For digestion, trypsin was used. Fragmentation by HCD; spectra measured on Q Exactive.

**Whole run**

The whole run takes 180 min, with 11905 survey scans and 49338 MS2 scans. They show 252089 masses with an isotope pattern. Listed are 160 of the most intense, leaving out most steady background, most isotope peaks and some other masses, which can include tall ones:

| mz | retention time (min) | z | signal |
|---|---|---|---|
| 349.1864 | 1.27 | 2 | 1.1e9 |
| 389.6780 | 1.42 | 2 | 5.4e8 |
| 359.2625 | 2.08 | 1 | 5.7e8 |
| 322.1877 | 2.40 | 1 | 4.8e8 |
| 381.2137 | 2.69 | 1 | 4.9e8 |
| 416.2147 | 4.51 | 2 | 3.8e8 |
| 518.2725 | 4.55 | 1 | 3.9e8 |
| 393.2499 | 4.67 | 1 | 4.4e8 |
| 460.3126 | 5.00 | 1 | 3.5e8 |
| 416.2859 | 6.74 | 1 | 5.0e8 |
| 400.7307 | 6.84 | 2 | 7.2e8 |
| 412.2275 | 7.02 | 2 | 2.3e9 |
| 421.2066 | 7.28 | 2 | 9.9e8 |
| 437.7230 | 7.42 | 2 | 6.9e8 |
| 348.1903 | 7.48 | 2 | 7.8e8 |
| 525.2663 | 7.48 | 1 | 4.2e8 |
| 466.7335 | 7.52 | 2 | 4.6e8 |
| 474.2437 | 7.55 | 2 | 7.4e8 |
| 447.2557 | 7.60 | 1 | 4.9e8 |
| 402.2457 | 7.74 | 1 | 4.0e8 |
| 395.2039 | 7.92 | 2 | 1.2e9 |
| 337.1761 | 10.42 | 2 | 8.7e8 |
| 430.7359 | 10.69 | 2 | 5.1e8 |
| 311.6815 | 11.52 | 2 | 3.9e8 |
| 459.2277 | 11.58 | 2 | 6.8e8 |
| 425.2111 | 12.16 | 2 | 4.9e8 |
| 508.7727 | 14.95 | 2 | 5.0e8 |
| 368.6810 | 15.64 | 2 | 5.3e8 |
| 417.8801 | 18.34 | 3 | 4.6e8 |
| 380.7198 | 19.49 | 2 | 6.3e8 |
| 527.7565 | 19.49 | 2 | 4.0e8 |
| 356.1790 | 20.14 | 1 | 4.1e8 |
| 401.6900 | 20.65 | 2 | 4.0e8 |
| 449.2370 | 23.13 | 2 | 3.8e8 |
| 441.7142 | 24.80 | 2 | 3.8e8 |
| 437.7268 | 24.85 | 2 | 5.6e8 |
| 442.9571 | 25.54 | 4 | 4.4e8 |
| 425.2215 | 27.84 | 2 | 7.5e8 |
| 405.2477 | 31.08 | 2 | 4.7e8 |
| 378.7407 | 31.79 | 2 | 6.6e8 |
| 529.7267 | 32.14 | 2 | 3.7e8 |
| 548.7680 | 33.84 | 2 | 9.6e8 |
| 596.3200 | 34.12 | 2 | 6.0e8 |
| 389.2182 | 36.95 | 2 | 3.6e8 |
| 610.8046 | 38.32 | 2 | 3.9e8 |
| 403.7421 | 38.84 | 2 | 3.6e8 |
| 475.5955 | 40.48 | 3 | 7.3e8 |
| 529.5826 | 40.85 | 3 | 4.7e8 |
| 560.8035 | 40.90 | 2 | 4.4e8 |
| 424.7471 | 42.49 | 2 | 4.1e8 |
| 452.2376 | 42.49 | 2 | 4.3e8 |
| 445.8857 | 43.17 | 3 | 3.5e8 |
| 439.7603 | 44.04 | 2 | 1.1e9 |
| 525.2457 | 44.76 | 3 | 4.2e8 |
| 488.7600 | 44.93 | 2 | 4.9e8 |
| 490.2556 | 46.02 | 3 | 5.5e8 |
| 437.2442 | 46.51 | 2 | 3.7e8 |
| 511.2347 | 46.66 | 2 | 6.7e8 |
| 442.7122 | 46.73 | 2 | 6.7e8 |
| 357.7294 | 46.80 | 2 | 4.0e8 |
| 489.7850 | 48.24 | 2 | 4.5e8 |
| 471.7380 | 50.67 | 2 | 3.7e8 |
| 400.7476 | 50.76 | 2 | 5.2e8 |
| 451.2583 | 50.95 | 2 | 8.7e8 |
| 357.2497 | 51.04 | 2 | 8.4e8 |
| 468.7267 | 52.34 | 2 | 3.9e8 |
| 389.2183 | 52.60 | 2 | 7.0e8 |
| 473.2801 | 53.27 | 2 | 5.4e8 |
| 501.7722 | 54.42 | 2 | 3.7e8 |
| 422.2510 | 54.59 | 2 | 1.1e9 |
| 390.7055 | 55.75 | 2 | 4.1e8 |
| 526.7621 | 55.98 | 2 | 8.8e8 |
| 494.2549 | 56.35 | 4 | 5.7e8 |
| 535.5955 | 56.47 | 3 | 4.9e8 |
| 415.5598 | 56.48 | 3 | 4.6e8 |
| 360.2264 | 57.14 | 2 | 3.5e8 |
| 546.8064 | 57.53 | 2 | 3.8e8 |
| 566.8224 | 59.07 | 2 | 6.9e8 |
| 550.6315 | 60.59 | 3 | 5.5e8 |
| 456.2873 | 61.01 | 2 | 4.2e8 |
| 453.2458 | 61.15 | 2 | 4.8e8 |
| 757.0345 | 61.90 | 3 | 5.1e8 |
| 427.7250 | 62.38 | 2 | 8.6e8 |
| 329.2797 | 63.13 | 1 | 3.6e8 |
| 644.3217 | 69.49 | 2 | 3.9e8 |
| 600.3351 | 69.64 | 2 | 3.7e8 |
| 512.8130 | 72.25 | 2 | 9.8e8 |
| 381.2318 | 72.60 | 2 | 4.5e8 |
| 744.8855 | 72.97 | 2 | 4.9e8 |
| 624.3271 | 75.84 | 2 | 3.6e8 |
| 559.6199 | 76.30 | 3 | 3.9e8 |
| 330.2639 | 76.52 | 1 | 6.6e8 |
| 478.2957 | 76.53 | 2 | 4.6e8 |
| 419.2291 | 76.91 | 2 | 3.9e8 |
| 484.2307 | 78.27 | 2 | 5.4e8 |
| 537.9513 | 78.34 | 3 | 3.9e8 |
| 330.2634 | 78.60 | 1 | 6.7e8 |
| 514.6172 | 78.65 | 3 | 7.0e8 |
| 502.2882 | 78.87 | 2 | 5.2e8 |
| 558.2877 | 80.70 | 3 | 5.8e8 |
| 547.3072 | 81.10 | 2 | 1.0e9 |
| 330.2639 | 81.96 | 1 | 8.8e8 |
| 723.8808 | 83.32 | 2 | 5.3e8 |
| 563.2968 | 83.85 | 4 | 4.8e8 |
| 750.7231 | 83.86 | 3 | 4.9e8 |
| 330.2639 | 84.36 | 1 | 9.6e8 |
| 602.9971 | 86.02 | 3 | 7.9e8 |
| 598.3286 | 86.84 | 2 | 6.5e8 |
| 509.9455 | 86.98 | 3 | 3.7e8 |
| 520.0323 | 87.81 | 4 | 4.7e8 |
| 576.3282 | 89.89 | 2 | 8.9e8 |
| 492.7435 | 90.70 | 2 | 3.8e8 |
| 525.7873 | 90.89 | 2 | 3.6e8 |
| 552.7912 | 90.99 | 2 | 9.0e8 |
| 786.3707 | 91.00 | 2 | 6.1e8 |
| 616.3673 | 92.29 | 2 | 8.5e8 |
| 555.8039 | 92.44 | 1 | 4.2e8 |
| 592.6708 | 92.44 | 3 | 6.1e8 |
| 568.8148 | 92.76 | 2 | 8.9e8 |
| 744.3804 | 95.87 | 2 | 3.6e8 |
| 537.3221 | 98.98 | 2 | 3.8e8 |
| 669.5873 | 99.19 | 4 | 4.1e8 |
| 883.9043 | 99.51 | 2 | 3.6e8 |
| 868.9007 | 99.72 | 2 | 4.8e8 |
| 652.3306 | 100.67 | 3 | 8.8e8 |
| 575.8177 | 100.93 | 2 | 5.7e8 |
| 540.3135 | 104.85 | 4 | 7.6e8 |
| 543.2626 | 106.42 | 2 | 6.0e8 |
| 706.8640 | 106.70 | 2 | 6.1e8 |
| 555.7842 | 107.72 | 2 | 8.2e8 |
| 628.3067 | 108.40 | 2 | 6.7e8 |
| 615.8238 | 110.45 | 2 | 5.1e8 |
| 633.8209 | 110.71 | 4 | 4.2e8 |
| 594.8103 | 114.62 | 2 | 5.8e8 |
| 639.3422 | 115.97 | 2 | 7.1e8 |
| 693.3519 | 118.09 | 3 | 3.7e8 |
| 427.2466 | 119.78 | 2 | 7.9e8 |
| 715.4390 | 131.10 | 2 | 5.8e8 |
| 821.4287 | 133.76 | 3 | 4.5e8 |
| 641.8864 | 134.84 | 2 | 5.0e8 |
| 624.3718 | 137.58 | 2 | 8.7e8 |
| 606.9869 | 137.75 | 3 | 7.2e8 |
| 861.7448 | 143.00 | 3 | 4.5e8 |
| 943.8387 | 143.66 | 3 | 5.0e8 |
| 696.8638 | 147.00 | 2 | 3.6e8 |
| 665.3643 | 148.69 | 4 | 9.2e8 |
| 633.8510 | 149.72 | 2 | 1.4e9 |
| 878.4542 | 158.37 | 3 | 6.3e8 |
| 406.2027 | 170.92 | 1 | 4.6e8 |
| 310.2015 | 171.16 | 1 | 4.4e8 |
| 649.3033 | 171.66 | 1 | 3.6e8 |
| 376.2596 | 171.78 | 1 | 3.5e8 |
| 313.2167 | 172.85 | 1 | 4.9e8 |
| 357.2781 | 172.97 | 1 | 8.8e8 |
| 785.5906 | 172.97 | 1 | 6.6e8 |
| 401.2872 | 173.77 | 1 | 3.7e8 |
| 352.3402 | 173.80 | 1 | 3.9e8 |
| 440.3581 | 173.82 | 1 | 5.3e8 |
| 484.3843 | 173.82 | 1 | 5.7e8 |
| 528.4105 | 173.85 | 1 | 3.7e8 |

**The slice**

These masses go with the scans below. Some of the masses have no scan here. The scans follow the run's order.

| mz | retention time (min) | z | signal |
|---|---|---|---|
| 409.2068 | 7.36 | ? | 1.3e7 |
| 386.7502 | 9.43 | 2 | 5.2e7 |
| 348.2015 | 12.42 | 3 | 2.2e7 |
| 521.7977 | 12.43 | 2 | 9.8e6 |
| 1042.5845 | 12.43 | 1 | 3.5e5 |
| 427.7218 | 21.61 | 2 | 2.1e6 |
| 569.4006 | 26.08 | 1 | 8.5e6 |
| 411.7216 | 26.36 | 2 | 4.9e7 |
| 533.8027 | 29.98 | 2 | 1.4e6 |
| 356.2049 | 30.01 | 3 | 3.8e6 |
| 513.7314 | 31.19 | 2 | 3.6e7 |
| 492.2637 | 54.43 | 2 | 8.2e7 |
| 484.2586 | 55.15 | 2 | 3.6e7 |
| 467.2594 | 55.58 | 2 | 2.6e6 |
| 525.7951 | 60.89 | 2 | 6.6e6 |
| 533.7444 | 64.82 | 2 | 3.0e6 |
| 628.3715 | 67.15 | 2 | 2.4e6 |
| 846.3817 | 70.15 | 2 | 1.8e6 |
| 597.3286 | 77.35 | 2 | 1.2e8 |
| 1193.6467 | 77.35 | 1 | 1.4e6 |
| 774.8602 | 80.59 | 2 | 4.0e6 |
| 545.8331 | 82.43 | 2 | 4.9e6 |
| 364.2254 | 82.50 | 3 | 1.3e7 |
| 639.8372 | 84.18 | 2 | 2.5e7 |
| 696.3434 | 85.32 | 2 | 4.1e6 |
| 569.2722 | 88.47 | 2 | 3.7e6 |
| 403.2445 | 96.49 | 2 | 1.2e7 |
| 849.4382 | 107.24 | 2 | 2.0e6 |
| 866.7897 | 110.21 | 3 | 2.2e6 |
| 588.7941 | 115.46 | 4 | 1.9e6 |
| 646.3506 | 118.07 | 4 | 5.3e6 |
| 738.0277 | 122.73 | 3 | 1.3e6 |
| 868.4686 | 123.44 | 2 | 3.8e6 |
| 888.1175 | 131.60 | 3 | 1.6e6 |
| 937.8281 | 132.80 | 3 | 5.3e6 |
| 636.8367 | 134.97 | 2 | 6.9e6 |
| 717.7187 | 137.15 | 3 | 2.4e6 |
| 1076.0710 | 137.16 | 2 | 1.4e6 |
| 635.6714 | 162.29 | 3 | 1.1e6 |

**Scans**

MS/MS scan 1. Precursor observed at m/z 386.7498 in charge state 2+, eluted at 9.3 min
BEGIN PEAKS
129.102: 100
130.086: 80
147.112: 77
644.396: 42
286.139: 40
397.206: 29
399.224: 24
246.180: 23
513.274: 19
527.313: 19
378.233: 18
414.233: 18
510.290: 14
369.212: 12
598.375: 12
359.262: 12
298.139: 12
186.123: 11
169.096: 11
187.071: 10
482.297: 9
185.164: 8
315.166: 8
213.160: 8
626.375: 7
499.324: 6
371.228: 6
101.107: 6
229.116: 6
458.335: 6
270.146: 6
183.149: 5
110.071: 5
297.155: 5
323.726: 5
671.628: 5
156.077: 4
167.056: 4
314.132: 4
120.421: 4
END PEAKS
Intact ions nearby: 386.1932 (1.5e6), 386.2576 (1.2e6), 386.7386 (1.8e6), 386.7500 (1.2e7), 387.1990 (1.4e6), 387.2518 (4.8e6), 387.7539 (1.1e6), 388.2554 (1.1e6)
What each peak is: 129.10 -> y1-H2O, 130.09 -> y1-NH3, 147.11 -> y1, 644.40 -> y6, 286.14 -> internal GEV, 397.21 -> b4-NH3, 399.22 -> internal GEVL, 246.18 -> y2, 527.31 -> b5, 378.23 -> p-NH3(2+), 414.23 -> b4, 510.29 -> b5-NH3, 359.26 -> y3, 298.14 -> b3-NH3, 186.12 -> b2, 169.10 -> b2-NH3, 187.07 -> internal GE, 185.16 -> internal VL-CO, 315.17 -> b3, 213.16 -> internal VL, 499.32 -> a5, 101.11 -> a1, 229.12 -> internal EV, 458.34 -> y4, 297.16 -> b3-H2O
Proposed sequence: KGEVLVK - confident

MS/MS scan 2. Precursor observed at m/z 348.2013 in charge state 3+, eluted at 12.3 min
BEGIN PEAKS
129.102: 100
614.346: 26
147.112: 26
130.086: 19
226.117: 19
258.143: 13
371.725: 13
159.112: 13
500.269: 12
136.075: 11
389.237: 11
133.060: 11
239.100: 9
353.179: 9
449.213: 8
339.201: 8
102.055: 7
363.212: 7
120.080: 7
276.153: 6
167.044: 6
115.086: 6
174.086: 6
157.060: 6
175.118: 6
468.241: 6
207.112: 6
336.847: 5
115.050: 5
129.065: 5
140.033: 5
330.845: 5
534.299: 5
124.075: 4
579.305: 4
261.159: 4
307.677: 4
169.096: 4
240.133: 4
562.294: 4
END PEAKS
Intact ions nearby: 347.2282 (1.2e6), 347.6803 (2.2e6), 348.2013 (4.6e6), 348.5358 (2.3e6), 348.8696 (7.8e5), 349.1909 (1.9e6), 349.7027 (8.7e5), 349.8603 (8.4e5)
What each peak is: 129.10 -> y1-H2O, 614.35 -> y5, 147.11 -> y1, 130.09 -> y1-NH3, 258.14 -> y2-H2O, 371.73 -> y6(2+), 500.27 -> y4-NH3, 389.24 -> y3, 339.20 -> internal PQL, 102.06 -> immonium E, 363.21 -> y6-NH3(2+), 276.15 -> y2, 174.09 -> a2, 468.24 -> internal PQLE, 307.68 -> y5(2+)
Proposed sequence: NSVKPQLEK - confident

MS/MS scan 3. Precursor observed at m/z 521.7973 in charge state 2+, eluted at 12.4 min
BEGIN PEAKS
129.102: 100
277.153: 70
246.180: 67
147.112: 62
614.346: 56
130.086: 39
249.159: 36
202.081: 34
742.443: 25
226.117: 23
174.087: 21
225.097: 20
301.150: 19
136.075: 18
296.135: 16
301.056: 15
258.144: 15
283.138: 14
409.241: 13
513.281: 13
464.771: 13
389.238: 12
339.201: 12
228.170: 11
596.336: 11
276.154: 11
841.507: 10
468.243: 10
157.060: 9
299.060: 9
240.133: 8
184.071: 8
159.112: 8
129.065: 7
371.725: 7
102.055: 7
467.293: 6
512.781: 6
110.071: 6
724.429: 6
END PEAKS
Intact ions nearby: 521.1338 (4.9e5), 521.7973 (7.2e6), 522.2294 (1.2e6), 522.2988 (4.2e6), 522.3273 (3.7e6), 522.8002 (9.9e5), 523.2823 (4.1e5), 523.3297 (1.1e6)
Same neutral mass as scan 2, at another charge and at about the same time. Recurring here: scan 2's y1, y2, y3, y5 and y6(2+).
What each peak is: 129.10 -> y1-H2O, 147.11 -> y1, 614.35 -> y5, 130.09 -> y1-NH3, 202.08 -> b2, 742.44 -> y6, 226.12 -> internal PQ, 174.09 -> a2, 301.15 -> b3, 258.14 -> y2-H2O, 283.14 -> b3-H2O, 513.28 -> p-NH3(2+), 464.77 -> y8(2+), 389.24 -> y3, 339.20 -> internal PQL, 228.17 -> internal VK, 596.34 -> y5-H2O, 276.15 -> y2, 841.51 -> y7, 468.24 -> internal PQLE, 184.07 -> b2-H2O, 371.73 -> y6(2+), 102.06 -> immonium E, 467.29 -> internal KPQL, 724.43 -> y6-H2O
Proposed sequence: NSVKPQLEK - confident

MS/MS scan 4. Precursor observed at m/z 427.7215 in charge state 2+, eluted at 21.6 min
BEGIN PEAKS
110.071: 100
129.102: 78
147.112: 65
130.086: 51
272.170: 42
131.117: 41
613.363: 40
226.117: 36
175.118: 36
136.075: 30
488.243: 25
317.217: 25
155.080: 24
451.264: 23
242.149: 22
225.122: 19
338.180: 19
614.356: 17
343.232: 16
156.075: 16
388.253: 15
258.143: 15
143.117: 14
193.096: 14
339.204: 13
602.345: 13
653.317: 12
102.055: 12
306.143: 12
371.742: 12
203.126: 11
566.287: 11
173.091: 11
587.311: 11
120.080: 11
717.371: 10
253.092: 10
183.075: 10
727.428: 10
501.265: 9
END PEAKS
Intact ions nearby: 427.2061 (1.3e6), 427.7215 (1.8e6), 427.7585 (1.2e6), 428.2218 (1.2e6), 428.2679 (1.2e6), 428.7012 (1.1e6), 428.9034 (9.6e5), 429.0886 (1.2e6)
What each peak is: 110.07 -> immonium H, 129.10 -> y1-H2O, 147.11 -> y1, 130.09 -> y1-NH3, 317.22 -> y3, 602.35 -> y6, 717.37 -> y7, 253.09 -> b2
Proposed sequence: HDVADAVK - probable

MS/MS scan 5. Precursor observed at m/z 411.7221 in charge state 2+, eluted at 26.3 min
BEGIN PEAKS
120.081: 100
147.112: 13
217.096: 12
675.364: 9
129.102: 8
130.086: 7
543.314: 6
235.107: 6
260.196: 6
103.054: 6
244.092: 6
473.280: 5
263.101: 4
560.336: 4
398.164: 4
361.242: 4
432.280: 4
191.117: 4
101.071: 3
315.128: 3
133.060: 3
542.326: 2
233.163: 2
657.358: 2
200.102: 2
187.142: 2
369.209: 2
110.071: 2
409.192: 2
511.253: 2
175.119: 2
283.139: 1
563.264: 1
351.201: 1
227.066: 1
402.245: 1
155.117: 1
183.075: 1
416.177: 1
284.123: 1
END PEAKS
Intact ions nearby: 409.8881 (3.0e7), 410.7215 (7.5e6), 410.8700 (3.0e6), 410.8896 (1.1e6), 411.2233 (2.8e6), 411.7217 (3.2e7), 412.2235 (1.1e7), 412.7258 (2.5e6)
What each peak is: 120.08 -> immonium F, 147.11 -> y1, 675.36 -> y6, 129.10 -> y1-H2O, 130.09 -> y1-NH3, 543.31 -> y5-NH3, 235.11 -> a2, 260.20 -> y2, 244.09 -> internal DQ, 263.10 -> b2, 560.34 -> y5, 361.24 -> y3, 432.28 -> y4, 101.07 -> immonium Q, 315.13 -> internal DQA, 542.33 -> y5-H2O, 657.36 -> y6-H2O, 200.10 -> internal QA, 416.18 -> internal DQAT
Proposed sequence: FDQATIK - confident

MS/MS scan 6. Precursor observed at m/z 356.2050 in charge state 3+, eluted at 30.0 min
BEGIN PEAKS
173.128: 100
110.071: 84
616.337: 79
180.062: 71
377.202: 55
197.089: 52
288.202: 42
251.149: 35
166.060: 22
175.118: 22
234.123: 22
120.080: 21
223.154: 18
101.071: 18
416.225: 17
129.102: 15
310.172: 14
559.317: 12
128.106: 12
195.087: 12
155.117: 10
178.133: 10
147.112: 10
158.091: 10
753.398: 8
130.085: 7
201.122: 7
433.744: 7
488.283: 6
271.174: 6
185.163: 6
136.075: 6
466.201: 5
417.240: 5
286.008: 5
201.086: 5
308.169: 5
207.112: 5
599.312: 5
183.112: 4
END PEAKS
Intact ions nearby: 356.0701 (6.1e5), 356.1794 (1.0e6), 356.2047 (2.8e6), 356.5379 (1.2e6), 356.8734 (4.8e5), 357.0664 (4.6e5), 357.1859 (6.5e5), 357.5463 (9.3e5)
What each peak is: 173.13 -> a2, 110.07 -> immonium H, 616.34 -> y6, 377.20 -> y7(2+), 288.20 -> y2, 251.15 -> internal LH, 175.12 -> y1, 223.15 -> internal LH-CO, 559.32 -> y5, 195.09 -> internal HG, 158.09 -> y1-NH3, 753.40 -> y7, 201.12 -> b2, 433.74 -> y8(2+), 488.28 -> y4, 271.17 -> y2-NH3, 417.24 -> y3, 201.09 -> internal AE, 308.17 -> internal LHG, 599.31 -> y6-NH3, 183.11 -> b2-H2O
Proposed sequence: TVLHGAAELR - confident

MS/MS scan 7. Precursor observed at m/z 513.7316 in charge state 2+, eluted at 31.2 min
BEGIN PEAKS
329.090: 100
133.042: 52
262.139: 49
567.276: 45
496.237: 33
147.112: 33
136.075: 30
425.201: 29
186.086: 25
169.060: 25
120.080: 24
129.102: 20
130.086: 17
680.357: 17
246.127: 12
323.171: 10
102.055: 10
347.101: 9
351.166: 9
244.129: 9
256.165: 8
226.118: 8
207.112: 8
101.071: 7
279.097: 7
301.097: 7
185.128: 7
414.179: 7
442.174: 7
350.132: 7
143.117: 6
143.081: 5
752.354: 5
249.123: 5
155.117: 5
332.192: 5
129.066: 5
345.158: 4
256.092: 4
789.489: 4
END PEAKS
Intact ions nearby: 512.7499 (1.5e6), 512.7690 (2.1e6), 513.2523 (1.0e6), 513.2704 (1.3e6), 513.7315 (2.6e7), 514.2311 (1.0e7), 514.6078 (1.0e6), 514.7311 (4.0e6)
What each peak is: 329.09 -> b3-H2O, 133.04 -> immonium C(cam), 262.14 -> y2, 567.28 -> y5, 496.24 -> y4, 147.11 -> y1, 136.08 -> immonium Y, 425.20 -> y3, 169.06 -> b2-H2O, 129.10 -> y1-H2O, 130.09 -> y1-NH3, 680.36 -> y6, 102.06 -> a1, 347.10 -> b3, 244.13 -> y2-H2O, 256.17 -> internal LAA, 279.10 -> internal YD, 185.13 -> internal LA, 442.17 -> b4-H2O, 350.13 -> internal AYD, 143.08 -> internal AA, 345.16 -> internal C[+57.0215]LA
Proposed sequence: EGC[+57.0215]LAAYDK - confident

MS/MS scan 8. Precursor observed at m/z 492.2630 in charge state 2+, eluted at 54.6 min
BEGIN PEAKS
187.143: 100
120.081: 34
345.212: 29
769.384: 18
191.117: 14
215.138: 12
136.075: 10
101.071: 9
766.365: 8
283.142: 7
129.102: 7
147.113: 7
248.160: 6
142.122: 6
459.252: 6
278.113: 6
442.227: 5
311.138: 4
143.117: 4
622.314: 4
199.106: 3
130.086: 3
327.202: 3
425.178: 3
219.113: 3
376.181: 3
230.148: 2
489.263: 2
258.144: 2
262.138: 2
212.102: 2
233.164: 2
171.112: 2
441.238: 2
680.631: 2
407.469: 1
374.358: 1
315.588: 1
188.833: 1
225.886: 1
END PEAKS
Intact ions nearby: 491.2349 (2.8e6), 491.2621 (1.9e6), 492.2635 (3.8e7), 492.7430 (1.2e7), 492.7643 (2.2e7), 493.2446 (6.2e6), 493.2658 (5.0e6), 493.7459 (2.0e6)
What each peak is: 187.14 -> a2, 120.08 -> immonium F, 345.21 -> y3, 769.38 -> y6, 215.14 -> b2, 136.08 -> immonium Y, 283.14 -> internal FY-CO, 129.10 -> y1-H2O, 147.11 -> y1, 248.16 -> y2, 459.25 -> y4, 278.11 -> internal YN, 442.23 -> y4-NH3, 311.14 -> internal FY, 622.31 -> y5, 199.11 -> internal PT, 130.09 -> y1-NH3, 327.20 -> y3-H2O, 425.18 -> internal FYN, 230.15 -> y2-H2O, 212.10 -> internal NP, 171.11 -> internal PT-CO
Proposed sequence: TIFYNPTK - confident

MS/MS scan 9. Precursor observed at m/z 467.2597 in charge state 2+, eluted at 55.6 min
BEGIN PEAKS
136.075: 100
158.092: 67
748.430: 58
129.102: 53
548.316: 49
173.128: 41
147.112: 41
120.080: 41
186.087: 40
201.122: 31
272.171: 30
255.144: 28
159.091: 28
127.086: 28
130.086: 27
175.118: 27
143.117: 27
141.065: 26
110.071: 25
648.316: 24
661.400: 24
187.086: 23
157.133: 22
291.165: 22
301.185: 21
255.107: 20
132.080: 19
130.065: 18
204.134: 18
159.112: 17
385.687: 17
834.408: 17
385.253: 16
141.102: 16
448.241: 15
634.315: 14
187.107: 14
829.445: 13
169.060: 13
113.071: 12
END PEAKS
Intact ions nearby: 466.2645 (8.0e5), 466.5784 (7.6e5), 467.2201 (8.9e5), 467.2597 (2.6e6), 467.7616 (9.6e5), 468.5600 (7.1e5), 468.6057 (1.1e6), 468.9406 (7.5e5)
What each peak is: 136.08 -> immonium Y, 158.09 -> a2, 748.43 -> y6, 548.32 -> y4, 173.13 -> internal SL-CO, 186.09 -> b2, 201.12 -> internal SL, 272.17 -> y2, 255.14 -> y2-NH3, 175.12 -> y1, 661.40 -> y5, 255.11 -> b3-H2O, 385.25 -> y3, 169.06 -> b2-NH3
Proposed sequence: NASLYIPR - confident

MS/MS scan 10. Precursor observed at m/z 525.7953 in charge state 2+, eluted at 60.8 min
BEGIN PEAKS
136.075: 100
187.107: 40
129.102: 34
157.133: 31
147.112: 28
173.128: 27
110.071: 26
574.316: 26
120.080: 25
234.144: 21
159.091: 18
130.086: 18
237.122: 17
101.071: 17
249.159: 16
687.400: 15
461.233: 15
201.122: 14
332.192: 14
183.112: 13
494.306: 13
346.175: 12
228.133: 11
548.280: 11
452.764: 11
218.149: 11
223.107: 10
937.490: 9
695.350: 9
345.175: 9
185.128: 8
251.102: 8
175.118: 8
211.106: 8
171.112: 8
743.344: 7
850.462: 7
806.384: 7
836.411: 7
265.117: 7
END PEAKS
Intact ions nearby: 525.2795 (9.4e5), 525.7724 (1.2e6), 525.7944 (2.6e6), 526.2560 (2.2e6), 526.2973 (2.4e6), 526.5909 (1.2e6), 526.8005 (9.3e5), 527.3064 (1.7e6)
What each peak is: 136.08 -> immonium Y, 129.10 -> y1-H2O, 147.11 -> y1, 173.13 -> a2, 574.32 -> y5, 130.09 -> y1-NH3, 687.40 -> y6, 461.23 -> y4, 201.12 -> b2, 332.19 -> y3, 183.11 -> b2-H2O, 346.18 -> b3-H2O, 218.15 -> y2, 223.11 -> internal SY-CO, 937.49 -> y8, 251.10 -> internal SY, 850.46 -> y7
Proposed sequence: LSYLIENAK - confident

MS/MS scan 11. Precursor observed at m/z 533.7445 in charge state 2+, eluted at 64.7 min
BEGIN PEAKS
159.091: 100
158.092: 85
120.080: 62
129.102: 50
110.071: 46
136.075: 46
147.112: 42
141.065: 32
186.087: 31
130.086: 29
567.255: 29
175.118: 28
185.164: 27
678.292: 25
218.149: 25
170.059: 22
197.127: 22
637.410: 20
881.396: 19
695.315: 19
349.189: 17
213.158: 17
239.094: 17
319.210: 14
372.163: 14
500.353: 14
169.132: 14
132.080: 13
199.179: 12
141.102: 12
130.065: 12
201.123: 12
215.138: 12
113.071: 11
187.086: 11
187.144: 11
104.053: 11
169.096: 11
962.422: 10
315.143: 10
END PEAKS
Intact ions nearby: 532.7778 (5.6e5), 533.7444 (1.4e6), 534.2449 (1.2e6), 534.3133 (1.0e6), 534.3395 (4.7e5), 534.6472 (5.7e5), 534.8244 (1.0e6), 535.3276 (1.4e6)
What each peak is: 159.09 -> immonium W, 158.09 -> a2, 129.10 -> y1-H2O, 147.11 -> y1, 186.09 -> b2, 130.09 -> y1-NH3, 567.26 -> y5, 678.29 -> y6-NH3, 218.15 -> y2, 881.40 -> y7, 695.32 -> y6, 349.19 -> y3, 372.16 -> b3, 201.12 -> y2-NH3, 104.05 -> immonium M, 315.14 -> internal WQ
Proposed sequence: NAWQSMMAK - likely / NAWQAM[+15.9949]MAK - unlikely
The evidence is split between these peptides.

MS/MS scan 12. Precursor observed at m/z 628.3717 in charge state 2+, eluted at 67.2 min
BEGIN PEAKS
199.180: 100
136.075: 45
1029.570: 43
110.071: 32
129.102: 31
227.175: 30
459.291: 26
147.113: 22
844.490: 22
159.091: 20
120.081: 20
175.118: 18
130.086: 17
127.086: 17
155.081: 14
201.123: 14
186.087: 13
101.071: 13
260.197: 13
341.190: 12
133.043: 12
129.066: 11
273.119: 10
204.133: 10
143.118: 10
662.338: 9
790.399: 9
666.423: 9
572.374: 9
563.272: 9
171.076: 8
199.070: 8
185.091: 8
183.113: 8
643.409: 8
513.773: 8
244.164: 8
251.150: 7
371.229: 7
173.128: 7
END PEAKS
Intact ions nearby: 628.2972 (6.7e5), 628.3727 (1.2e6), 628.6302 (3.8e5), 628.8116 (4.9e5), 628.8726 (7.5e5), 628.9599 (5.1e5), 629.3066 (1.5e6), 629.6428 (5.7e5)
What each peak is: 199.18 -> a2, 1029.57 -> y10, 129.10 -> y1-H2O, 227.18 -> b2, 459.29 -> y4, 147.11 -> y1, 844.49 -> y8, 130.09 -> y1-NH3, 186.09 -> internal GQ, 101.07 -> immonium Q, 260.20 -> y2, 273.12 -> internal GQS, 572.37 -> y5, 643.41 -> y6, 371.23 -> y3-NH3
Proposed sequence: LIGQSNAIAQLK - confident

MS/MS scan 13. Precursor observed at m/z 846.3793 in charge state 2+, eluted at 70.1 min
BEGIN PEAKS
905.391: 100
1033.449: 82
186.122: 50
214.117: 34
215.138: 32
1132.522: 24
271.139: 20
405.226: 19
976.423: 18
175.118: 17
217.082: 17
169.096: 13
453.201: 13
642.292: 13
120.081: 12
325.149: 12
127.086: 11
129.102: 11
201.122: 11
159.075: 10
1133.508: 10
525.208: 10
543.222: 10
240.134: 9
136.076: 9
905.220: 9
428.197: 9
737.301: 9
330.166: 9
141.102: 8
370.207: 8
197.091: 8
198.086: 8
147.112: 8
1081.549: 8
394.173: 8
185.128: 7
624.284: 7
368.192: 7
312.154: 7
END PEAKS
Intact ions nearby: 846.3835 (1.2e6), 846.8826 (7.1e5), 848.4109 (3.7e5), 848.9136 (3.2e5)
What each peak is: 905.39 -> y8, 1033.45 -> y10, 186.12 -> a2, 214.12 -> b2, 1132.52 -> y11, 271.14 -> b3, 405.23 -> y3, 976.42 -> y9, 175.12 -> y1, 169.10 -> internal AP, 453.20 -> y8(2+), 642.29 -> b7-NH3, 159.08 -> internal GT, 543.22 -> b6-NH3, 240.13 -> internal APA, 737.30 -> y6, 141.10 -> internal AP-CO, 197.09 -> b2-NH3
Proposed sequence: NVGTGMVGAPAC[+57.0215]GDVMR - probable

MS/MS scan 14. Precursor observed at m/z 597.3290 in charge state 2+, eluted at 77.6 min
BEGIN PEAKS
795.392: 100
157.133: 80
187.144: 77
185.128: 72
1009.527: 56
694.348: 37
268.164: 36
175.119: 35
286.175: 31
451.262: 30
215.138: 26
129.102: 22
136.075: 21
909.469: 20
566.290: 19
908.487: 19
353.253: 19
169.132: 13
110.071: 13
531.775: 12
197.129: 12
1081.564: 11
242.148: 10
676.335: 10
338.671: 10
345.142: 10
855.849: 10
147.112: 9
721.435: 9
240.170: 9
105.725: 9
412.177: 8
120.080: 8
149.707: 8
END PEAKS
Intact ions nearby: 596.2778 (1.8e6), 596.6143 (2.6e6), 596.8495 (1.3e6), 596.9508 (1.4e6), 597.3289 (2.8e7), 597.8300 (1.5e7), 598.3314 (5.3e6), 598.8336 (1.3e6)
What each peak is: 795.39 -> y6, 157.13 -> a2, 187.14 -> internal TL-CO, 185.13 -> b2, 1009.53 -> y8, 694.35 -> y5, 268.16 -> b3-H2O, 175.12 -> y1, 286.18 -> b3, 451.26 -> y3, 215.14 -> internal TL, 136.08 -> immonium Y, 566.29 -> y4, 908.49 -> y7, 531.78 -> y9-H2O(2+), 197.13 -> internal TL-H2O, 676.34 -> y5-H2O, 338.67 -> y5-H2O(2+)
Proposed sequence: LATLTQDYLR - confident

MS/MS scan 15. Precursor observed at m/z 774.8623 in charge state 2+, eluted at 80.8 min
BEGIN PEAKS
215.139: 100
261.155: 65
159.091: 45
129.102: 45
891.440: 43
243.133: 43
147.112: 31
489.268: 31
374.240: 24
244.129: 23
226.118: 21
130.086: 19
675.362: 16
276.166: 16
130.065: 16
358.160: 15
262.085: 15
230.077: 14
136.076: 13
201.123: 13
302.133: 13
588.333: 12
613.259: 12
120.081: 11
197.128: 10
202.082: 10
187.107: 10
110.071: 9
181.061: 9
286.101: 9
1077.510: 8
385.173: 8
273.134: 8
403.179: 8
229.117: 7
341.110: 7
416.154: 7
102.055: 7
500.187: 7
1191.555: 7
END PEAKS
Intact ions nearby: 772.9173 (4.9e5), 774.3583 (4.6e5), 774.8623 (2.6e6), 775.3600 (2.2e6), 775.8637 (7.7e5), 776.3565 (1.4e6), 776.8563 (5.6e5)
What each peak is: 215.14 -> a2, 261.16 -> y2, 159.09 -> immonium W, 129.10 -> y1-H2O, 891.44 -> y8, 243.13 -> b2, 147.11 -> y1, 489.27 -> y4, 374.24 -> y3, 244.13 -> y2-NH3, 130.09 -> y1-NH3, 675.36 -> y6, 358.16 -> b3, 230.08 -> internal DN, 201.12 -> internal DI-CO, 302.13 -> internal SVD, 588.33 -> y5, 202.08 -> internal DN-CO, 187.11 -> internal SV, 1077.51 -> y9, 403.18 -> internal DTSV, 229.12 -> internal DI, 416.15 -> internal DNW, 102.06 -> immonium E, 1191.56 -> y10
Proposed sequence: LEDNWDTSVDINK - confident

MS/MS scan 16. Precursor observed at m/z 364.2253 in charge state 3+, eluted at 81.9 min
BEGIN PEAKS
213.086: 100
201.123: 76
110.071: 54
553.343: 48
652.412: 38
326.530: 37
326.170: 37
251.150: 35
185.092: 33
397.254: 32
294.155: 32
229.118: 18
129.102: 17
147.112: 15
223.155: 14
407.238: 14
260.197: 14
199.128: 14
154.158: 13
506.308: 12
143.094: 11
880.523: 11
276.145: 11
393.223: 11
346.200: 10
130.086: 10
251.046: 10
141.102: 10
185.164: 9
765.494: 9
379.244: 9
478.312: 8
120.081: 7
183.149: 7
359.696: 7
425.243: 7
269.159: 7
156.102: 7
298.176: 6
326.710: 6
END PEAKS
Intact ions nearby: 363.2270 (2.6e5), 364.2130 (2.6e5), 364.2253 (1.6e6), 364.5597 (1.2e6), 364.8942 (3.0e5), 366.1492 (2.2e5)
What each peak is: 110.07 -> immonium H, 553.34 -> y5, 652.41 -> y6, 326.53 -> y9(3+), 326.17 -> b3, 397.25 -> y3, 294.16 -> internal GVH, 129.10 -> y1-H2O, 147.11 -> y1, 407.24 -> internal GVHL, 260.20 -> y2, 199.13 -> y3(2+), 880.52 -> y8, 393.22 -> internal VGVH, 130.09 -> y1-NH3, 765.49 -> y7, 379.24 -> y3-H2O, 478.31 -> y4-H2O, 183.15 -> a2, 298.18 -> a3, 326.71 -> y6(2+)
Proposed sequence: LPDIVGVHLK - confident

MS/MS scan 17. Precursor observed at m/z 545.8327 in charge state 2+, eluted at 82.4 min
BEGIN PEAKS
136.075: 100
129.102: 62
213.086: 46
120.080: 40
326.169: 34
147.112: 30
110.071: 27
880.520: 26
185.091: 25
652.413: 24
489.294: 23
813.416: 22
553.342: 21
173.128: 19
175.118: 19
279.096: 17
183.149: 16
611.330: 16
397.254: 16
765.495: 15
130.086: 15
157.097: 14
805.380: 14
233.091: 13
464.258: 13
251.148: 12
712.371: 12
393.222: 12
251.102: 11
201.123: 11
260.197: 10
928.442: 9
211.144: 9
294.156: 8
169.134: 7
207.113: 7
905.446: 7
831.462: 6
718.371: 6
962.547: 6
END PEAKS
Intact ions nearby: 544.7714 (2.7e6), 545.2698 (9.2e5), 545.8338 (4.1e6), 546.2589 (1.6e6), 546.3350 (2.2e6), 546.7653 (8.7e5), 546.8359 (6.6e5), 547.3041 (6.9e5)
Same neutral mass as scan 16, at another charge. The peaks in common include that scan's b3, y1, y2, y3, y5, y6, y7 and y8.
What each peak is: 129.10 -> y1-H2O, 326.17 -> b3, 147.11 -> y1, 110.07 -> immonium H, 880.52 -> y8, 652.41 -> y6, 489.29 -> y9(2+), 553.34 -> y5, 183.15 -> a2, 397.25 -> y3, 765.50 -> y7, 130.09 -> y1-NH3, 393.22 -> internal VGVH, 260.20 -> y2, 211.14 -> b2, 294.16 -> internal GVH, 831.46 -> b8
Proposed sequence: LPDIVGVHLK - confident

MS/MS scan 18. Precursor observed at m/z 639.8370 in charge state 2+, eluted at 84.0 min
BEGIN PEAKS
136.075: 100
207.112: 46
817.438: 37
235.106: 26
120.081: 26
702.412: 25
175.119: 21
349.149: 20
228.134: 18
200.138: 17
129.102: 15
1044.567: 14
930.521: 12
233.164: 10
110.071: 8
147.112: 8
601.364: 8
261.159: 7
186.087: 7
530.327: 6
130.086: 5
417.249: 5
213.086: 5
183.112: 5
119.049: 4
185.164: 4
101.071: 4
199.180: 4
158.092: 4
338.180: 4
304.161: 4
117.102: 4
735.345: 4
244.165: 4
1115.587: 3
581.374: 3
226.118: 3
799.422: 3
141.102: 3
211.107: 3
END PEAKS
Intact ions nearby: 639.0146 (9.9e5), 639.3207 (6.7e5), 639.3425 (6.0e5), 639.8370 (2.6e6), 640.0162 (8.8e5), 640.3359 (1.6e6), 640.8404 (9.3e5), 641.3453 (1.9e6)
What each peak is: 136.08 -> immonium Y, 207.11 -> a2, 817.44 -> y7, 235.11 -> b2, 702.41 -> y6, 175.12 -> y1, 349.15 -> b3, 228.13 -> internal NL, 200.14 -> internal NL-CO, 1044.57 -> y9, 930.52 -> y8, 601.36 -> y5, 186.09 -> internal AN, 530.33 -> y4, 158.09 -> y1-NH3, 304.16 -> y2, 799.42 -> y7-H2O
Proposed sequence: YANLDTALIER - confident

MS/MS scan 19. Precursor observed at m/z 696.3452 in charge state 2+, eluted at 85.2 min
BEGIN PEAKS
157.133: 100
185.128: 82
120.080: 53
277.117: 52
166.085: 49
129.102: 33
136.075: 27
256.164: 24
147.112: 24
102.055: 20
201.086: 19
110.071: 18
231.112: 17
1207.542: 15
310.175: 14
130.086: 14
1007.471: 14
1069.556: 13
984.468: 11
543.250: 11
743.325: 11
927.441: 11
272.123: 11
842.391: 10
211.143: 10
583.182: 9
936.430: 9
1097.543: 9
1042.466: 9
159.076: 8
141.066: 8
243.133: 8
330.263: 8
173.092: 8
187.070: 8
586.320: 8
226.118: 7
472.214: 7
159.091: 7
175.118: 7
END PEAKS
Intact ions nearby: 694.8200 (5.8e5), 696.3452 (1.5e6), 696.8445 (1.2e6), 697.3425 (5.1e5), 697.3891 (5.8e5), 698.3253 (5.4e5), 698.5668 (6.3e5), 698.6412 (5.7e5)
What each peak is: 157.13 -> a2, 185.13 -> b2, 120.08 -> immonium F, 277.12 -> y2-H2O, 166.09 -> y1, 256.16 -> b3, 102.06 -> immonium E, 201.09 -> internal AE, 1207.54 -> y11, 1007.47 -> y9, 1069.56 -> a11, 984.47 -> b10, 927.44 -> b9, 272.12 -> internal AEA, 936.43 -> y8, 1097.54 -> b11, 243.13 -> internal LE, 173.09 -> internal AE-CO, 472.21 -> internal AREN[+0.9840]
Proposed sequence: ALAEAAREN[+0.9840]GLEF - probable

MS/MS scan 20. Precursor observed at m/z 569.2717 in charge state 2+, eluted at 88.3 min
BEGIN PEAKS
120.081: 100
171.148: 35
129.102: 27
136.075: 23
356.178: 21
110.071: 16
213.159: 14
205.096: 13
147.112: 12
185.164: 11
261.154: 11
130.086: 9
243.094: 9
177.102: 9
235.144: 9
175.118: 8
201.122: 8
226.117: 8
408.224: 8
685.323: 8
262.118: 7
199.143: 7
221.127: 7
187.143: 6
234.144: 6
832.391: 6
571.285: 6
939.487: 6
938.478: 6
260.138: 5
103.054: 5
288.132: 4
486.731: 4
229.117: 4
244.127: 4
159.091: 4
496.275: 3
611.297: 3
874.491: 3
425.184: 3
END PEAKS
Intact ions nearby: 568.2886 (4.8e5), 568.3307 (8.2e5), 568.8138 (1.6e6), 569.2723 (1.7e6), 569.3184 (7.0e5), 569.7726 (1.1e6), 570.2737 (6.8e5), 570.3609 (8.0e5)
What each peak is: 120.08 -> immonium F, 129.10 -> y1-H2O, 136.08 -> immonium Y, 205.10 -> b2, 147.11 -> y1, 261.15 -> y2, 130.09 -> y1-NH3, 177.10 -> a2, 408.22 -> y3, 685.32 -> y5, 262.12 -> internal FN, 832.39 -> y6, 571.29 -> y4, 288.13 -> b3-H2O, 486.73 -> y8-H2O(2+), 244.13 -> y2-NH3
Proposed sequence: FGTFNYFNK - confident

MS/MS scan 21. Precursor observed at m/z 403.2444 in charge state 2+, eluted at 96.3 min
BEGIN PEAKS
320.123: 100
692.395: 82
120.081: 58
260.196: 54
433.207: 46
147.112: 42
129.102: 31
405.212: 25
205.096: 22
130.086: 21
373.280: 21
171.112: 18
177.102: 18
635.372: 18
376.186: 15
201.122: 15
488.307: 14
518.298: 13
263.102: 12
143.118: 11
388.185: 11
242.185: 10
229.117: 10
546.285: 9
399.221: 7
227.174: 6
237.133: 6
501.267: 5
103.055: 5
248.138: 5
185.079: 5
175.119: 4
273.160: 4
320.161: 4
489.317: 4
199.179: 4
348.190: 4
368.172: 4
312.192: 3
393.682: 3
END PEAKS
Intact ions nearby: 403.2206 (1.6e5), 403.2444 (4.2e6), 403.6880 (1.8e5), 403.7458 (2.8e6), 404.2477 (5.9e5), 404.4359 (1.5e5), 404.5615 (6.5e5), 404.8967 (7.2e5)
What each peak is: 320.12 -> internal GFD, 692.40 -> y6, 120.08 -> immonium F, 260.20 -> y2, 433.21 -> b4, 147.11 -> y1, 129.10 -> y1-H2O, 405.21 -> a4, 205.10 -> internal GF, 130.09 -> y1-NH3, 373.28 -> y3, 171.11 -> b2, 177.10 -> internal GF-CO, 635.37 -> y5, 376.19 -> internal FDI, 201.12 -> internal DI-CO, 488.31 -> y4, 518.30 -> a5, 263.10 -> internal FD, 143.12 -> a2, 242.19 -> y2-H2O, 229.12 -> internal DI, 546.29 -> b5, 227.17 -> internal IL, 199.18 -> internal IL-CO
Proposed sequence: IGFDILK - confident

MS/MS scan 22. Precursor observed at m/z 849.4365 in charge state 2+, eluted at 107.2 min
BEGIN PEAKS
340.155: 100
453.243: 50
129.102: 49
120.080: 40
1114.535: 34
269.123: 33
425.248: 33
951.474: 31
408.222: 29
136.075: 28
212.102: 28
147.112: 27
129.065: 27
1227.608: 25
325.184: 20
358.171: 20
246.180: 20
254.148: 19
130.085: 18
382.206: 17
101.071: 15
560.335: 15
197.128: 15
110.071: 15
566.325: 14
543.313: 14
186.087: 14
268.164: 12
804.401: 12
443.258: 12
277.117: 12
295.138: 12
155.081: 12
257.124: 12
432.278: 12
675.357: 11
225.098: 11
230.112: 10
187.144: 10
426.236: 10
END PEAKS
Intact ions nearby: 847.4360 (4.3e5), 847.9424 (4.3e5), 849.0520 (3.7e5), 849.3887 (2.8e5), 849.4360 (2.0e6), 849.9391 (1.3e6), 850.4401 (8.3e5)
What each peak is: 340.16 -> b5-H2O, 453.24 -> b6-H2O, 129.10 -> y1-H2O, 120.08 -> immonium F, 1114.54 -> y9, 951.47 -> y8, 136.08 -> immonium Y, 212.10 -> internal AGT-H2O, 147.11 -> y1, 129.07 -> b2, 1227.61 -> y10, 358.17 -> b5, 246.18 -> y2, 130.09 -> y1-NH3, 101.07 -> a2, 560.34 -> y5, 566.33 -> b7-H2O, 543.31 -> y5-NH3, 186.09 -> internal GAG, 804.40 -> y7, 277.12 -> internal FE, 257.12 -> b4, 432.28 -> y4, 675.36 -> y6, 230.11 -> internal AGT
Proposed sequence: AGAGTILYFEDQSVVK - confident

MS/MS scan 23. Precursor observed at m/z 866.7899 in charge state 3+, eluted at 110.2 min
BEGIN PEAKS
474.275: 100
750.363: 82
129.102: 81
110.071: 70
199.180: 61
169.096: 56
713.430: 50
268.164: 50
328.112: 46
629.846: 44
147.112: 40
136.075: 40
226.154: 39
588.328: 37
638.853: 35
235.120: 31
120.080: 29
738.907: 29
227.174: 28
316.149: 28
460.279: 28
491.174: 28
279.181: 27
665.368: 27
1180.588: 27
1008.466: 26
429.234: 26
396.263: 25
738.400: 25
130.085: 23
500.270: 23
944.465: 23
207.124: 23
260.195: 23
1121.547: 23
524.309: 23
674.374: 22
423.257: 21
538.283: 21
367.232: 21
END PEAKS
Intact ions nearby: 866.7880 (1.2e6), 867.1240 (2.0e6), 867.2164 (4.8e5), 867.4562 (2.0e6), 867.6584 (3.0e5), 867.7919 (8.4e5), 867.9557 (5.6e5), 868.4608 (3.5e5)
What each peak is: 474.28 -> b9(2+), 750.36 -> y6, 129.10 -> y1-H2O, 110.07 -> immonium H, 169.10 -> internal PA, 713.43 -> b7, 268.16 -> internal PAV, 328.11 -> internal PDD, 629.85 -> b12-H2O(2+), 147.11 -> y1, 136.08 -> immonium Y, 226.15 -> b2, 588.33 -> b11(2+), 638.85 -> b12(2+), 235.12 -> internal PH, 120.08 -> immonium F, 738.91 -> b15(2+)+i, 491.17 -> internal PDDY, 279.18 -> b3-H2O, 665.37 -> b13-H2O(2+), 1180.59 -> y10, 738.40 -> b15(2+), 130.09 -> y1-NH3, 207.12 -> internal PH-CO, 260.20 -> y2, 674.37 -> b13(2+), 423.26 -> y3, 538.28 -> y4, 367.23 -> internal PAVV
Proposed sequence: KPAVVFAPHVETAAGLM[+15.9949]LPDDYIK - confident

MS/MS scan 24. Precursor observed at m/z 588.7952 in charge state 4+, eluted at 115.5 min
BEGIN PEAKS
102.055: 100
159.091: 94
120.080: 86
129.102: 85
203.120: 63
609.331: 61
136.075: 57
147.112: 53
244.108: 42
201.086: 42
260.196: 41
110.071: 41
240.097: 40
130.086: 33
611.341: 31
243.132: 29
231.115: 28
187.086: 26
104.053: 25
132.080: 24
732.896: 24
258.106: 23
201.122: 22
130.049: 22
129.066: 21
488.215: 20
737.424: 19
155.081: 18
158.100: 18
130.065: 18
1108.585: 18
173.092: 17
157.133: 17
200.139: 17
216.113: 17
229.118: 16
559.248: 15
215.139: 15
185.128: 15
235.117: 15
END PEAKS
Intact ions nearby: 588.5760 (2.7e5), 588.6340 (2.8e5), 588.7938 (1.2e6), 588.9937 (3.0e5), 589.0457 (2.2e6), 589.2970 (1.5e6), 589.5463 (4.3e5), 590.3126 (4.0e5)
What each peak is: 102.06 -> immonium E, 159.09 -> immonium W, 129.10 -> y1-H2O, 203.12 -> a2, 609.33 -> y5, 147.11 -> y1, 244.11 -> internal GW, 201.09 -> internal AE, 260.20 -> y2, 110.07 -> immonium H, 240.10 -> internal EQ-H2O, 130.09 -> y1-NH3, 611.34 -> y10(2+), 243.13 -> internal LE, 231.12 -> b2, 104.05 -> immonium M, 732.90 -> y12(2+), 258.11 -> internal EQ, 201.12 -> internal VE-CO, 488.22 -> b4, 737.42 -> y6, 1108.59 -> y9, 173.09 -> internal AE-CO, 216.11 -> internal GW-CO, 229.12 -> internal VE, 559.25 -> b5, 215.14 -> internal LE-CO, 235.12 -> internal PH
Proposed sequence: MVEQAEAEGWLEEIKPHDLK - confident

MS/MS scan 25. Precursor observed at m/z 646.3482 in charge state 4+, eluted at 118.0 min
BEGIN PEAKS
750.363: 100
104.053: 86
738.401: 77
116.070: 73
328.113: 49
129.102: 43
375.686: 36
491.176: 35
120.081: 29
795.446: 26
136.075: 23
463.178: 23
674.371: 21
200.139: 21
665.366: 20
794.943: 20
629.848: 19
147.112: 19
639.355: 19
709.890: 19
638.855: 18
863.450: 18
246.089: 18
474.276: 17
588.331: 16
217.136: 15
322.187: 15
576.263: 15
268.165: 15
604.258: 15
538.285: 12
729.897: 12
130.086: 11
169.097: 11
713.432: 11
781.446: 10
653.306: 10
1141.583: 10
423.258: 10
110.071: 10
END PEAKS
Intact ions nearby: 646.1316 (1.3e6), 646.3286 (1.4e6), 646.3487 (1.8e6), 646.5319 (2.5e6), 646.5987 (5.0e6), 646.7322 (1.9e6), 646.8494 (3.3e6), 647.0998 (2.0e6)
Against scan 23, this peptide measures about 15.98 Da lighter. Shared peaks include that scan's b11(2+), b12(2+), b13(2+), b15(2+), y1, y3, y4 and y6.
What each peak is: 750.36 -> y6, 104.05 -> immonium M, 738.40 -> b15(2+), 328.11 -> internal PDD, 129.10 -> y1-H2O, 375.69 -> y6(2+), 491.18 -> internal PDDY, 120.08 -> immonium F, 795.45 -> b16(2+)+i, 136.08 -> immonium Y, 674.37 -> b13(2+), 665.37 -> b13-H2O(2+), 794.94 -> b16(2+), 629.85 -> b12-H2O(2+), 147.11 -> y1, 639.36 -> b12(2+)+i, 709.89 -> b14(2+), 638.86 -> b12(2+), 863.45 -> y7, 474.28 -> b9(2+), 588.33 -> b11(2+), 268.17 -> internal PAV, 604.26 -> internal PDDYI, 538.29 -> y4, 130.09 -> y1-NH3, 169.10 -> internal PA, 713.43 -> b7, 653.31 -> y5, 423.26 -> y3, 110.07 -> immonium H
Proposed sequence: KPAVVFAPHVETAAGLMLPDDYIK - confident

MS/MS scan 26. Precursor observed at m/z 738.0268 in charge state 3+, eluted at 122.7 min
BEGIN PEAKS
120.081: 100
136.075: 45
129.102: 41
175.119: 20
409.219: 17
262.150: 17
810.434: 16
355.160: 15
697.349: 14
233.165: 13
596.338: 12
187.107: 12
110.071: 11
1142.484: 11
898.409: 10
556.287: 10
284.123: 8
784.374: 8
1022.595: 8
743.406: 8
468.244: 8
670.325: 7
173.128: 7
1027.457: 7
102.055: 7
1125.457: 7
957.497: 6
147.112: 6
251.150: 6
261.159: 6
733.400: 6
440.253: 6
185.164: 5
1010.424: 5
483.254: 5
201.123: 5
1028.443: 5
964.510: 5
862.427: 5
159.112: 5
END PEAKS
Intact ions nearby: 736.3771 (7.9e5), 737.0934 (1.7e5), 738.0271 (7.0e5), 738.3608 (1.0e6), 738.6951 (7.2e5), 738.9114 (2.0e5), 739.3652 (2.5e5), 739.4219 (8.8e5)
What each peak is: 120.08 -> immonium F, 175.12 -> y1, 409.22 -> y3, 262.15 -> y2, 810.43 -> b8, 355.16 -> internal PGEA, 697.35 -> b7, 233.17 -> internal IF-CO, 187.11 -> a2, 1142.48 -> y9, 898.41 -> y7, 556.29 -> y4, 284.12 -> internal PGE, 784.37 -> y6, 468.24 -> internal PGEAI, 670.33 -> y5, 1027.46 -> y8, 102.06 -> immonium E, 1125.46 -> y9-NH3, 957.50 -> b9, 261.16 -> internal IF, 440.25 -> b4, 1010.42 -> y8-NH3
Proposed sequence: DVKPGEAIFIDENNNFFSR - confident

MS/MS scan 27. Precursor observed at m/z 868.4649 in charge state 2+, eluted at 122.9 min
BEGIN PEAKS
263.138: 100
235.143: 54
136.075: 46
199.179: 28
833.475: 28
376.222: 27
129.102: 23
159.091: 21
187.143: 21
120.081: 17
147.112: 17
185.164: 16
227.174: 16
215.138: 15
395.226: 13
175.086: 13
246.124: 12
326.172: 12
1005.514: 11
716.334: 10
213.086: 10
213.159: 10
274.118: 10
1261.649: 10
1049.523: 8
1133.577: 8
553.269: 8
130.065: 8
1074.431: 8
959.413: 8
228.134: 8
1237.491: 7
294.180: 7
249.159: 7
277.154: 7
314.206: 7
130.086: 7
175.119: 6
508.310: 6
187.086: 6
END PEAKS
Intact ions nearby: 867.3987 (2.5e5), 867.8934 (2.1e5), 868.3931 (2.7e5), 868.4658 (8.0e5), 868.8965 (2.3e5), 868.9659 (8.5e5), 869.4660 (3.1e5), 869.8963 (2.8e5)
What each peak is: 263.14 -> b2, 235.14 -> a2, 136.08 -> immonium Y, 199.18 -> internal LL-CO, 833.48 -> y7, 376.22 -> b3, 129.10 -> y1-H2O, 187.14 -> internal LT-CO, 120.08 -> immonium F, 147.11 -> y1, 185.16 -> internal IV-CO, 227.17 -> internal LL, 215.14 -> internal LT, 395.23 -> y3, 326.17 -> internal PDL, 1005.51 -> y9, 213.09 -> internal DP, 213.16 -> internal IV, 1261.65 -> y13, 1133.58 -> y11, 228.13 -> internal VGA, 294.18 -> y2, 277.15 -> y2-NH3, 130.09 -> y1-NH3, 508.31 -> y4
Proposed sequence: VYIVGAGAGDPDLLTFK - confident

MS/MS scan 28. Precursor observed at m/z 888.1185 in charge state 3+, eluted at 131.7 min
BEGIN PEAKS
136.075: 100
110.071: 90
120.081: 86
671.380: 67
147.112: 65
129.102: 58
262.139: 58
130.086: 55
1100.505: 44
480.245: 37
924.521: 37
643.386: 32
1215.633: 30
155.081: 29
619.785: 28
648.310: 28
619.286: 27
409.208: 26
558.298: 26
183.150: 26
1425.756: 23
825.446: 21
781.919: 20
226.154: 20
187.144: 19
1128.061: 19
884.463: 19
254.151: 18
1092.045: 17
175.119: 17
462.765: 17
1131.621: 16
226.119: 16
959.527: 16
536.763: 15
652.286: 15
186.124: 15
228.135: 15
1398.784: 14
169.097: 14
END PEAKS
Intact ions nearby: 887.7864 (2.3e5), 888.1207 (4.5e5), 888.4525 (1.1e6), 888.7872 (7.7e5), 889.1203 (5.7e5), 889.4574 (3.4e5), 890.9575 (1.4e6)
What each peak is: 136.08 -> immonium Y, 110.07 -> immonium H, 120.08 -> immonium F, 671.38 -> b7, 147.11 -> y1, 129.10 -> y1-H2O, 262.14 -> y2, 130.09 -> y1-NH3, 1100.51 -> y10, 480.25 -> y4, 924.52 -> b10, 643.39 -> a7, 1215.63 -> b13, 155.08 -> internal PG, 619.79 -> y11(2+)+i, 619.29 -> y11(2+), 409.21 -> y3, 558.30 -> b6, 825.45 -> b9, 781.92 -> b16(2+), 254.15 -> internal PGV, 1092.05 -> b22(2+), 462.77 -> b10(2+), 226.12 -> internal AGP, 652.29 -> y6
Proposed sequence: RGGTVSIPGVYAGPIHGFLMGDAFDK - probable

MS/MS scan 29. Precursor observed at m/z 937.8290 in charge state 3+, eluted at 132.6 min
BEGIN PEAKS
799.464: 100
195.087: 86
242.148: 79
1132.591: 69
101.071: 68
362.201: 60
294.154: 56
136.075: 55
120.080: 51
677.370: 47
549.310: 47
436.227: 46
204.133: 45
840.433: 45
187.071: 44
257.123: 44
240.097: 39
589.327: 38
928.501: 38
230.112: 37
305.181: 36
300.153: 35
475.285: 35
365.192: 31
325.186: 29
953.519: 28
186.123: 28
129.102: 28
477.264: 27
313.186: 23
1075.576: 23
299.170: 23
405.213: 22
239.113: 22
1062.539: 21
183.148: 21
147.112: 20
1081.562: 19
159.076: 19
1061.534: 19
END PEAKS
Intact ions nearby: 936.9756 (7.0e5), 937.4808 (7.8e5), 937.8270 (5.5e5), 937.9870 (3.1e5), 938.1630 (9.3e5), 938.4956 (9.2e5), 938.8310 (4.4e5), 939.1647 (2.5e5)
What each peak is: 799.46 -> y8, 195.09 -> b2, 242.15 -> internal LQ, 1132.59 -> y11, 101.07 -> immonium Q, 362.20 -> y4, 294.15 -> b3, 136.08 -> immonium Y, 120.08 -> immonium F, 677.37 -> b7, 549.31 -> b6, 436.23 -> b5, 204.13 -> y2, 840.43 -> b8, 257.12 -> internal QQ, 589.33 -> y6, 928.50 -> y9, 230.11 -> internal QT, 305.18 -> y3, 475.29 -> y5, 365.19 -> b4, 325.19 -> internal PIN, 953.52 -> b9, 186.12 -> y2-H2O, 129.10 -> y1-H2O, 477.26 -> b9(2+), 313.19 -> internal ALQ, 1075.58 -> y10, 299.17 -> internal QLG, 405.21 -> internal LQY, 147.11 -> y1, 1081.56 -> b10, 159.08 -> internal GT
Proposed sequence: GHVAALQYLQQQTQLGFEPINLGTGK - confident

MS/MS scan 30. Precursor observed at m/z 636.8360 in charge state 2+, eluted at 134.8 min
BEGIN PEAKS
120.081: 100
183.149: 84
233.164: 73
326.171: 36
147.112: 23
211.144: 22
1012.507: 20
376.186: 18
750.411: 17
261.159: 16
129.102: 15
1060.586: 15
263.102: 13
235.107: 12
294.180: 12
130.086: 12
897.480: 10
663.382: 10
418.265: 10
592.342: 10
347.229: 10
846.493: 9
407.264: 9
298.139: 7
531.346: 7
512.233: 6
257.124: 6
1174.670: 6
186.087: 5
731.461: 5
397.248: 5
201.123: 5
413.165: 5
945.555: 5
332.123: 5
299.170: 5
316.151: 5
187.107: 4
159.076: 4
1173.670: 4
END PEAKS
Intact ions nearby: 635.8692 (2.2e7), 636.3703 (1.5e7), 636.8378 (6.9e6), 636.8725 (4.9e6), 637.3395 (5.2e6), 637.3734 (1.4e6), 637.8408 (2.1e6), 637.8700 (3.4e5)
What each peak is: 120.08 -> immonium F, 233.16 -> a2, 147.11 -> y1, 1012.51 -> y9, 376.19 -> b3, 750.41 -> y7, 261.16 -> b2, 129.10 -> y1-H2O, 263.10 -> internal FD, 235.11 -> internal FS, 294.18 -> y2, 130.09 -> y1-NH3, 897.48 -> y8, 663.38 -> y6, 592.34 -> y5, 407.26 -> y3, 257.12 -> internal AGQ, 186.09 -> internal GQ, 299.17 -> internal GQL, 159.08 -> internal SA
Proposed sequence: LFDFSAGQLFK - confident

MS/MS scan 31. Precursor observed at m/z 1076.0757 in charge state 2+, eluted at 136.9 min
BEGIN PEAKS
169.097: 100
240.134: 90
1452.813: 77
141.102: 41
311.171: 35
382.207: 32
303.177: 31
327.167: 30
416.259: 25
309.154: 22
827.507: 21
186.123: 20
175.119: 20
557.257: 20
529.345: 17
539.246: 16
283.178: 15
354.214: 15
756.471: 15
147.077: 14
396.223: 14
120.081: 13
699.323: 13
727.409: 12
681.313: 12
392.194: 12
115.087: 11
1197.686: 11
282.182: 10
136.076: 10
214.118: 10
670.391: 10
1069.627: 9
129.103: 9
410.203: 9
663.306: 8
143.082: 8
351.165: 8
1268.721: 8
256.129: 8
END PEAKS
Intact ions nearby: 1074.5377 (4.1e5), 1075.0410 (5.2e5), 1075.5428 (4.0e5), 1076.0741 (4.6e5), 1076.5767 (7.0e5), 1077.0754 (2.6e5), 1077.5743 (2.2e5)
What each peak is: 169.10 -> internal AP, 240.13 -> b3, 1452.81 -> y13, 141.10 -> internal AP-CO, 311.17 -> b4, 382.21 -> b5, 303.18 -> y2, 327.17 -> internal PAAS, 416.26 -> y3, 827.51 -> y7, 175.12 -> y1, 557.26 -> internal PAASTE, 529.35 -> y4, 283.18 -> a4, 354.21 -> a5, 756.47 -> y6, 699.32 -> b8, 681.31 -> b8-H2O, 115.09 -> a2, 1197.69 -> y10, 1069.63 -> y9, 143.08 -> b2, 1268.72 -> y11, 256.13 -> internal PSA
Proposed sequence: AAPAASTEPSAQEIANLLIQR - confident

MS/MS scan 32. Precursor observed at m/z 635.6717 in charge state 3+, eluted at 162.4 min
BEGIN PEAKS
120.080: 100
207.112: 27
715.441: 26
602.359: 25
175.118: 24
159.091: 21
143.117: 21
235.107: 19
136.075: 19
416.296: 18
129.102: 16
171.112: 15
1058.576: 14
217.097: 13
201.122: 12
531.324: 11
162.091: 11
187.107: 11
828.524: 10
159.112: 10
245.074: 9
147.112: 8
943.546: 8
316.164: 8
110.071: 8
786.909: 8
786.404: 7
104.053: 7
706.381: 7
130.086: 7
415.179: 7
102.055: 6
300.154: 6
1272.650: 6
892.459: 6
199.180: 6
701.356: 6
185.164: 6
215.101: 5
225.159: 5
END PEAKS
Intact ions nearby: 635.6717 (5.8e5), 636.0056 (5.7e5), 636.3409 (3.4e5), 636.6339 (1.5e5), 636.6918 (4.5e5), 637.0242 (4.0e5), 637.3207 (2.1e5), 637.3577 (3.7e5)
What each peak is: 120.08 -> immonium F, 207.11 -> a2, 715.44 -> y6, 602.36 -> y5, 175.12 -> y1, 143.12 -> internal GL-CO, 235.11 -> b2, 416.30 -> y3, 171.11 -> internal GL, 1058.58 -> y9, 217.10 -> b2-H2O, 531.32 -> y4, 187.11 -> internal SV, 828.52 -> y7, 159.11 -> internal SV-CO, 245.07 -> internal ED, 943.55 -> y8, 316.16 -> b3-H2O, 786.91 -> y14(2+)+i, 786.40 -> y14(2+), 415.18 -> internal GLED, 102.06 -> immonium E, 300.15 -> internal GLE, 701.36 -> y12(2+), 215.10 -> internal DV
Proposed sequence: FSVGLEDVDDIIADLKR - confident

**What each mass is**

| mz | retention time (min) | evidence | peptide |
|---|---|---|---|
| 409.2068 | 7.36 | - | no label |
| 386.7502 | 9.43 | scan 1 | KGEVLVK |
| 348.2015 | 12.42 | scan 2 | NSVKPQLEK |
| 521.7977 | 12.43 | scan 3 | NSVKPQLEK |
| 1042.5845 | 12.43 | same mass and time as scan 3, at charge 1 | NSVKPQLEK |
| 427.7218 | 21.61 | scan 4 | HDVADAVK |
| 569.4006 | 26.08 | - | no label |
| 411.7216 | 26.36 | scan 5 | FDQATIK |
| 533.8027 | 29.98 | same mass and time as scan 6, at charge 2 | TVLHGAAELR |
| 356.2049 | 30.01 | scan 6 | TVLHGAAELR |
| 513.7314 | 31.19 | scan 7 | EGC[+57.0215]LAAYDK |
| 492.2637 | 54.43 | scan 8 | TIFYNPTK |
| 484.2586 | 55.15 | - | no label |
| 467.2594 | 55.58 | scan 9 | NASLYIPR |
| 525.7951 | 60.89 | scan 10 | LSYLIENAK |
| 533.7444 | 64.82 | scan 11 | NAWQSMMAK (uncertain) |
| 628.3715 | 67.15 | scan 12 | LIGQSNAIAQLK |
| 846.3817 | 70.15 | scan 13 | NVGTGMVGAPAC[+57.0215]GDVMR |
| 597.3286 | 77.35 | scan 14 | LATLTQDYLR |
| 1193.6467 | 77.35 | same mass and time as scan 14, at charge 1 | LATLTQDYLR |
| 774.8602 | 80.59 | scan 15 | LEDNWDTSVDINK |
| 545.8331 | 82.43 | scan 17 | LPDIVGVHLK |
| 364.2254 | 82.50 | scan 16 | LPDIVGVHLK |
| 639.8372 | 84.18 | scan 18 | YANLDTALIER |
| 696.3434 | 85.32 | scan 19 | ALAEAAREN[+0.9840]GLEF |
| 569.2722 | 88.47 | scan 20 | FGTFNYFNK |
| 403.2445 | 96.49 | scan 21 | IGFDILK |
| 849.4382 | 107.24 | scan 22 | AGAGTILYFEDQSVVK |
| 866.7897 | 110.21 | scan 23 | KPAVVFAPHVETAAGLM[+15.9949]LPDDYIK |
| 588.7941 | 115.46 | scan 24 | MVEQAEAEGWLEEIKPHDLK |
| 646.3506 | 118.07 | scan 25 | KPAVVFAPHVETAAGLMLPDDYIK |
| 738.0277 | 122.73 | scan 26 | DVKPGEAIFIDENNNFFSR |
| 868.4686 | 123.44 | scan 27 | VYIVGAGAGDPDLLTFK |
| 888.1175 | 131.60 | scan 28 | RGGTVSIPGVYAGPIHGFLMGDAFDK |
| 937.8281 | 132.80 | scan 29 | GHVAALQYLQQQTQLGFEPINLGTGK |
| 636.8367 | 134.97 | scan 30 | LFDFSAGQLFK |
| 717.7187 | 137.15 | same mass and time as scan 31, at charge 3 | AAPAASTEPSAQEIANLLIQR |
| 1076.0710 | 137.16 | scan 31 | AAPAASTEPSAQEIANLLIQR |
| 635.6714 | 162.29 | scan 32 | FSVGLEDVDDIIADLKR |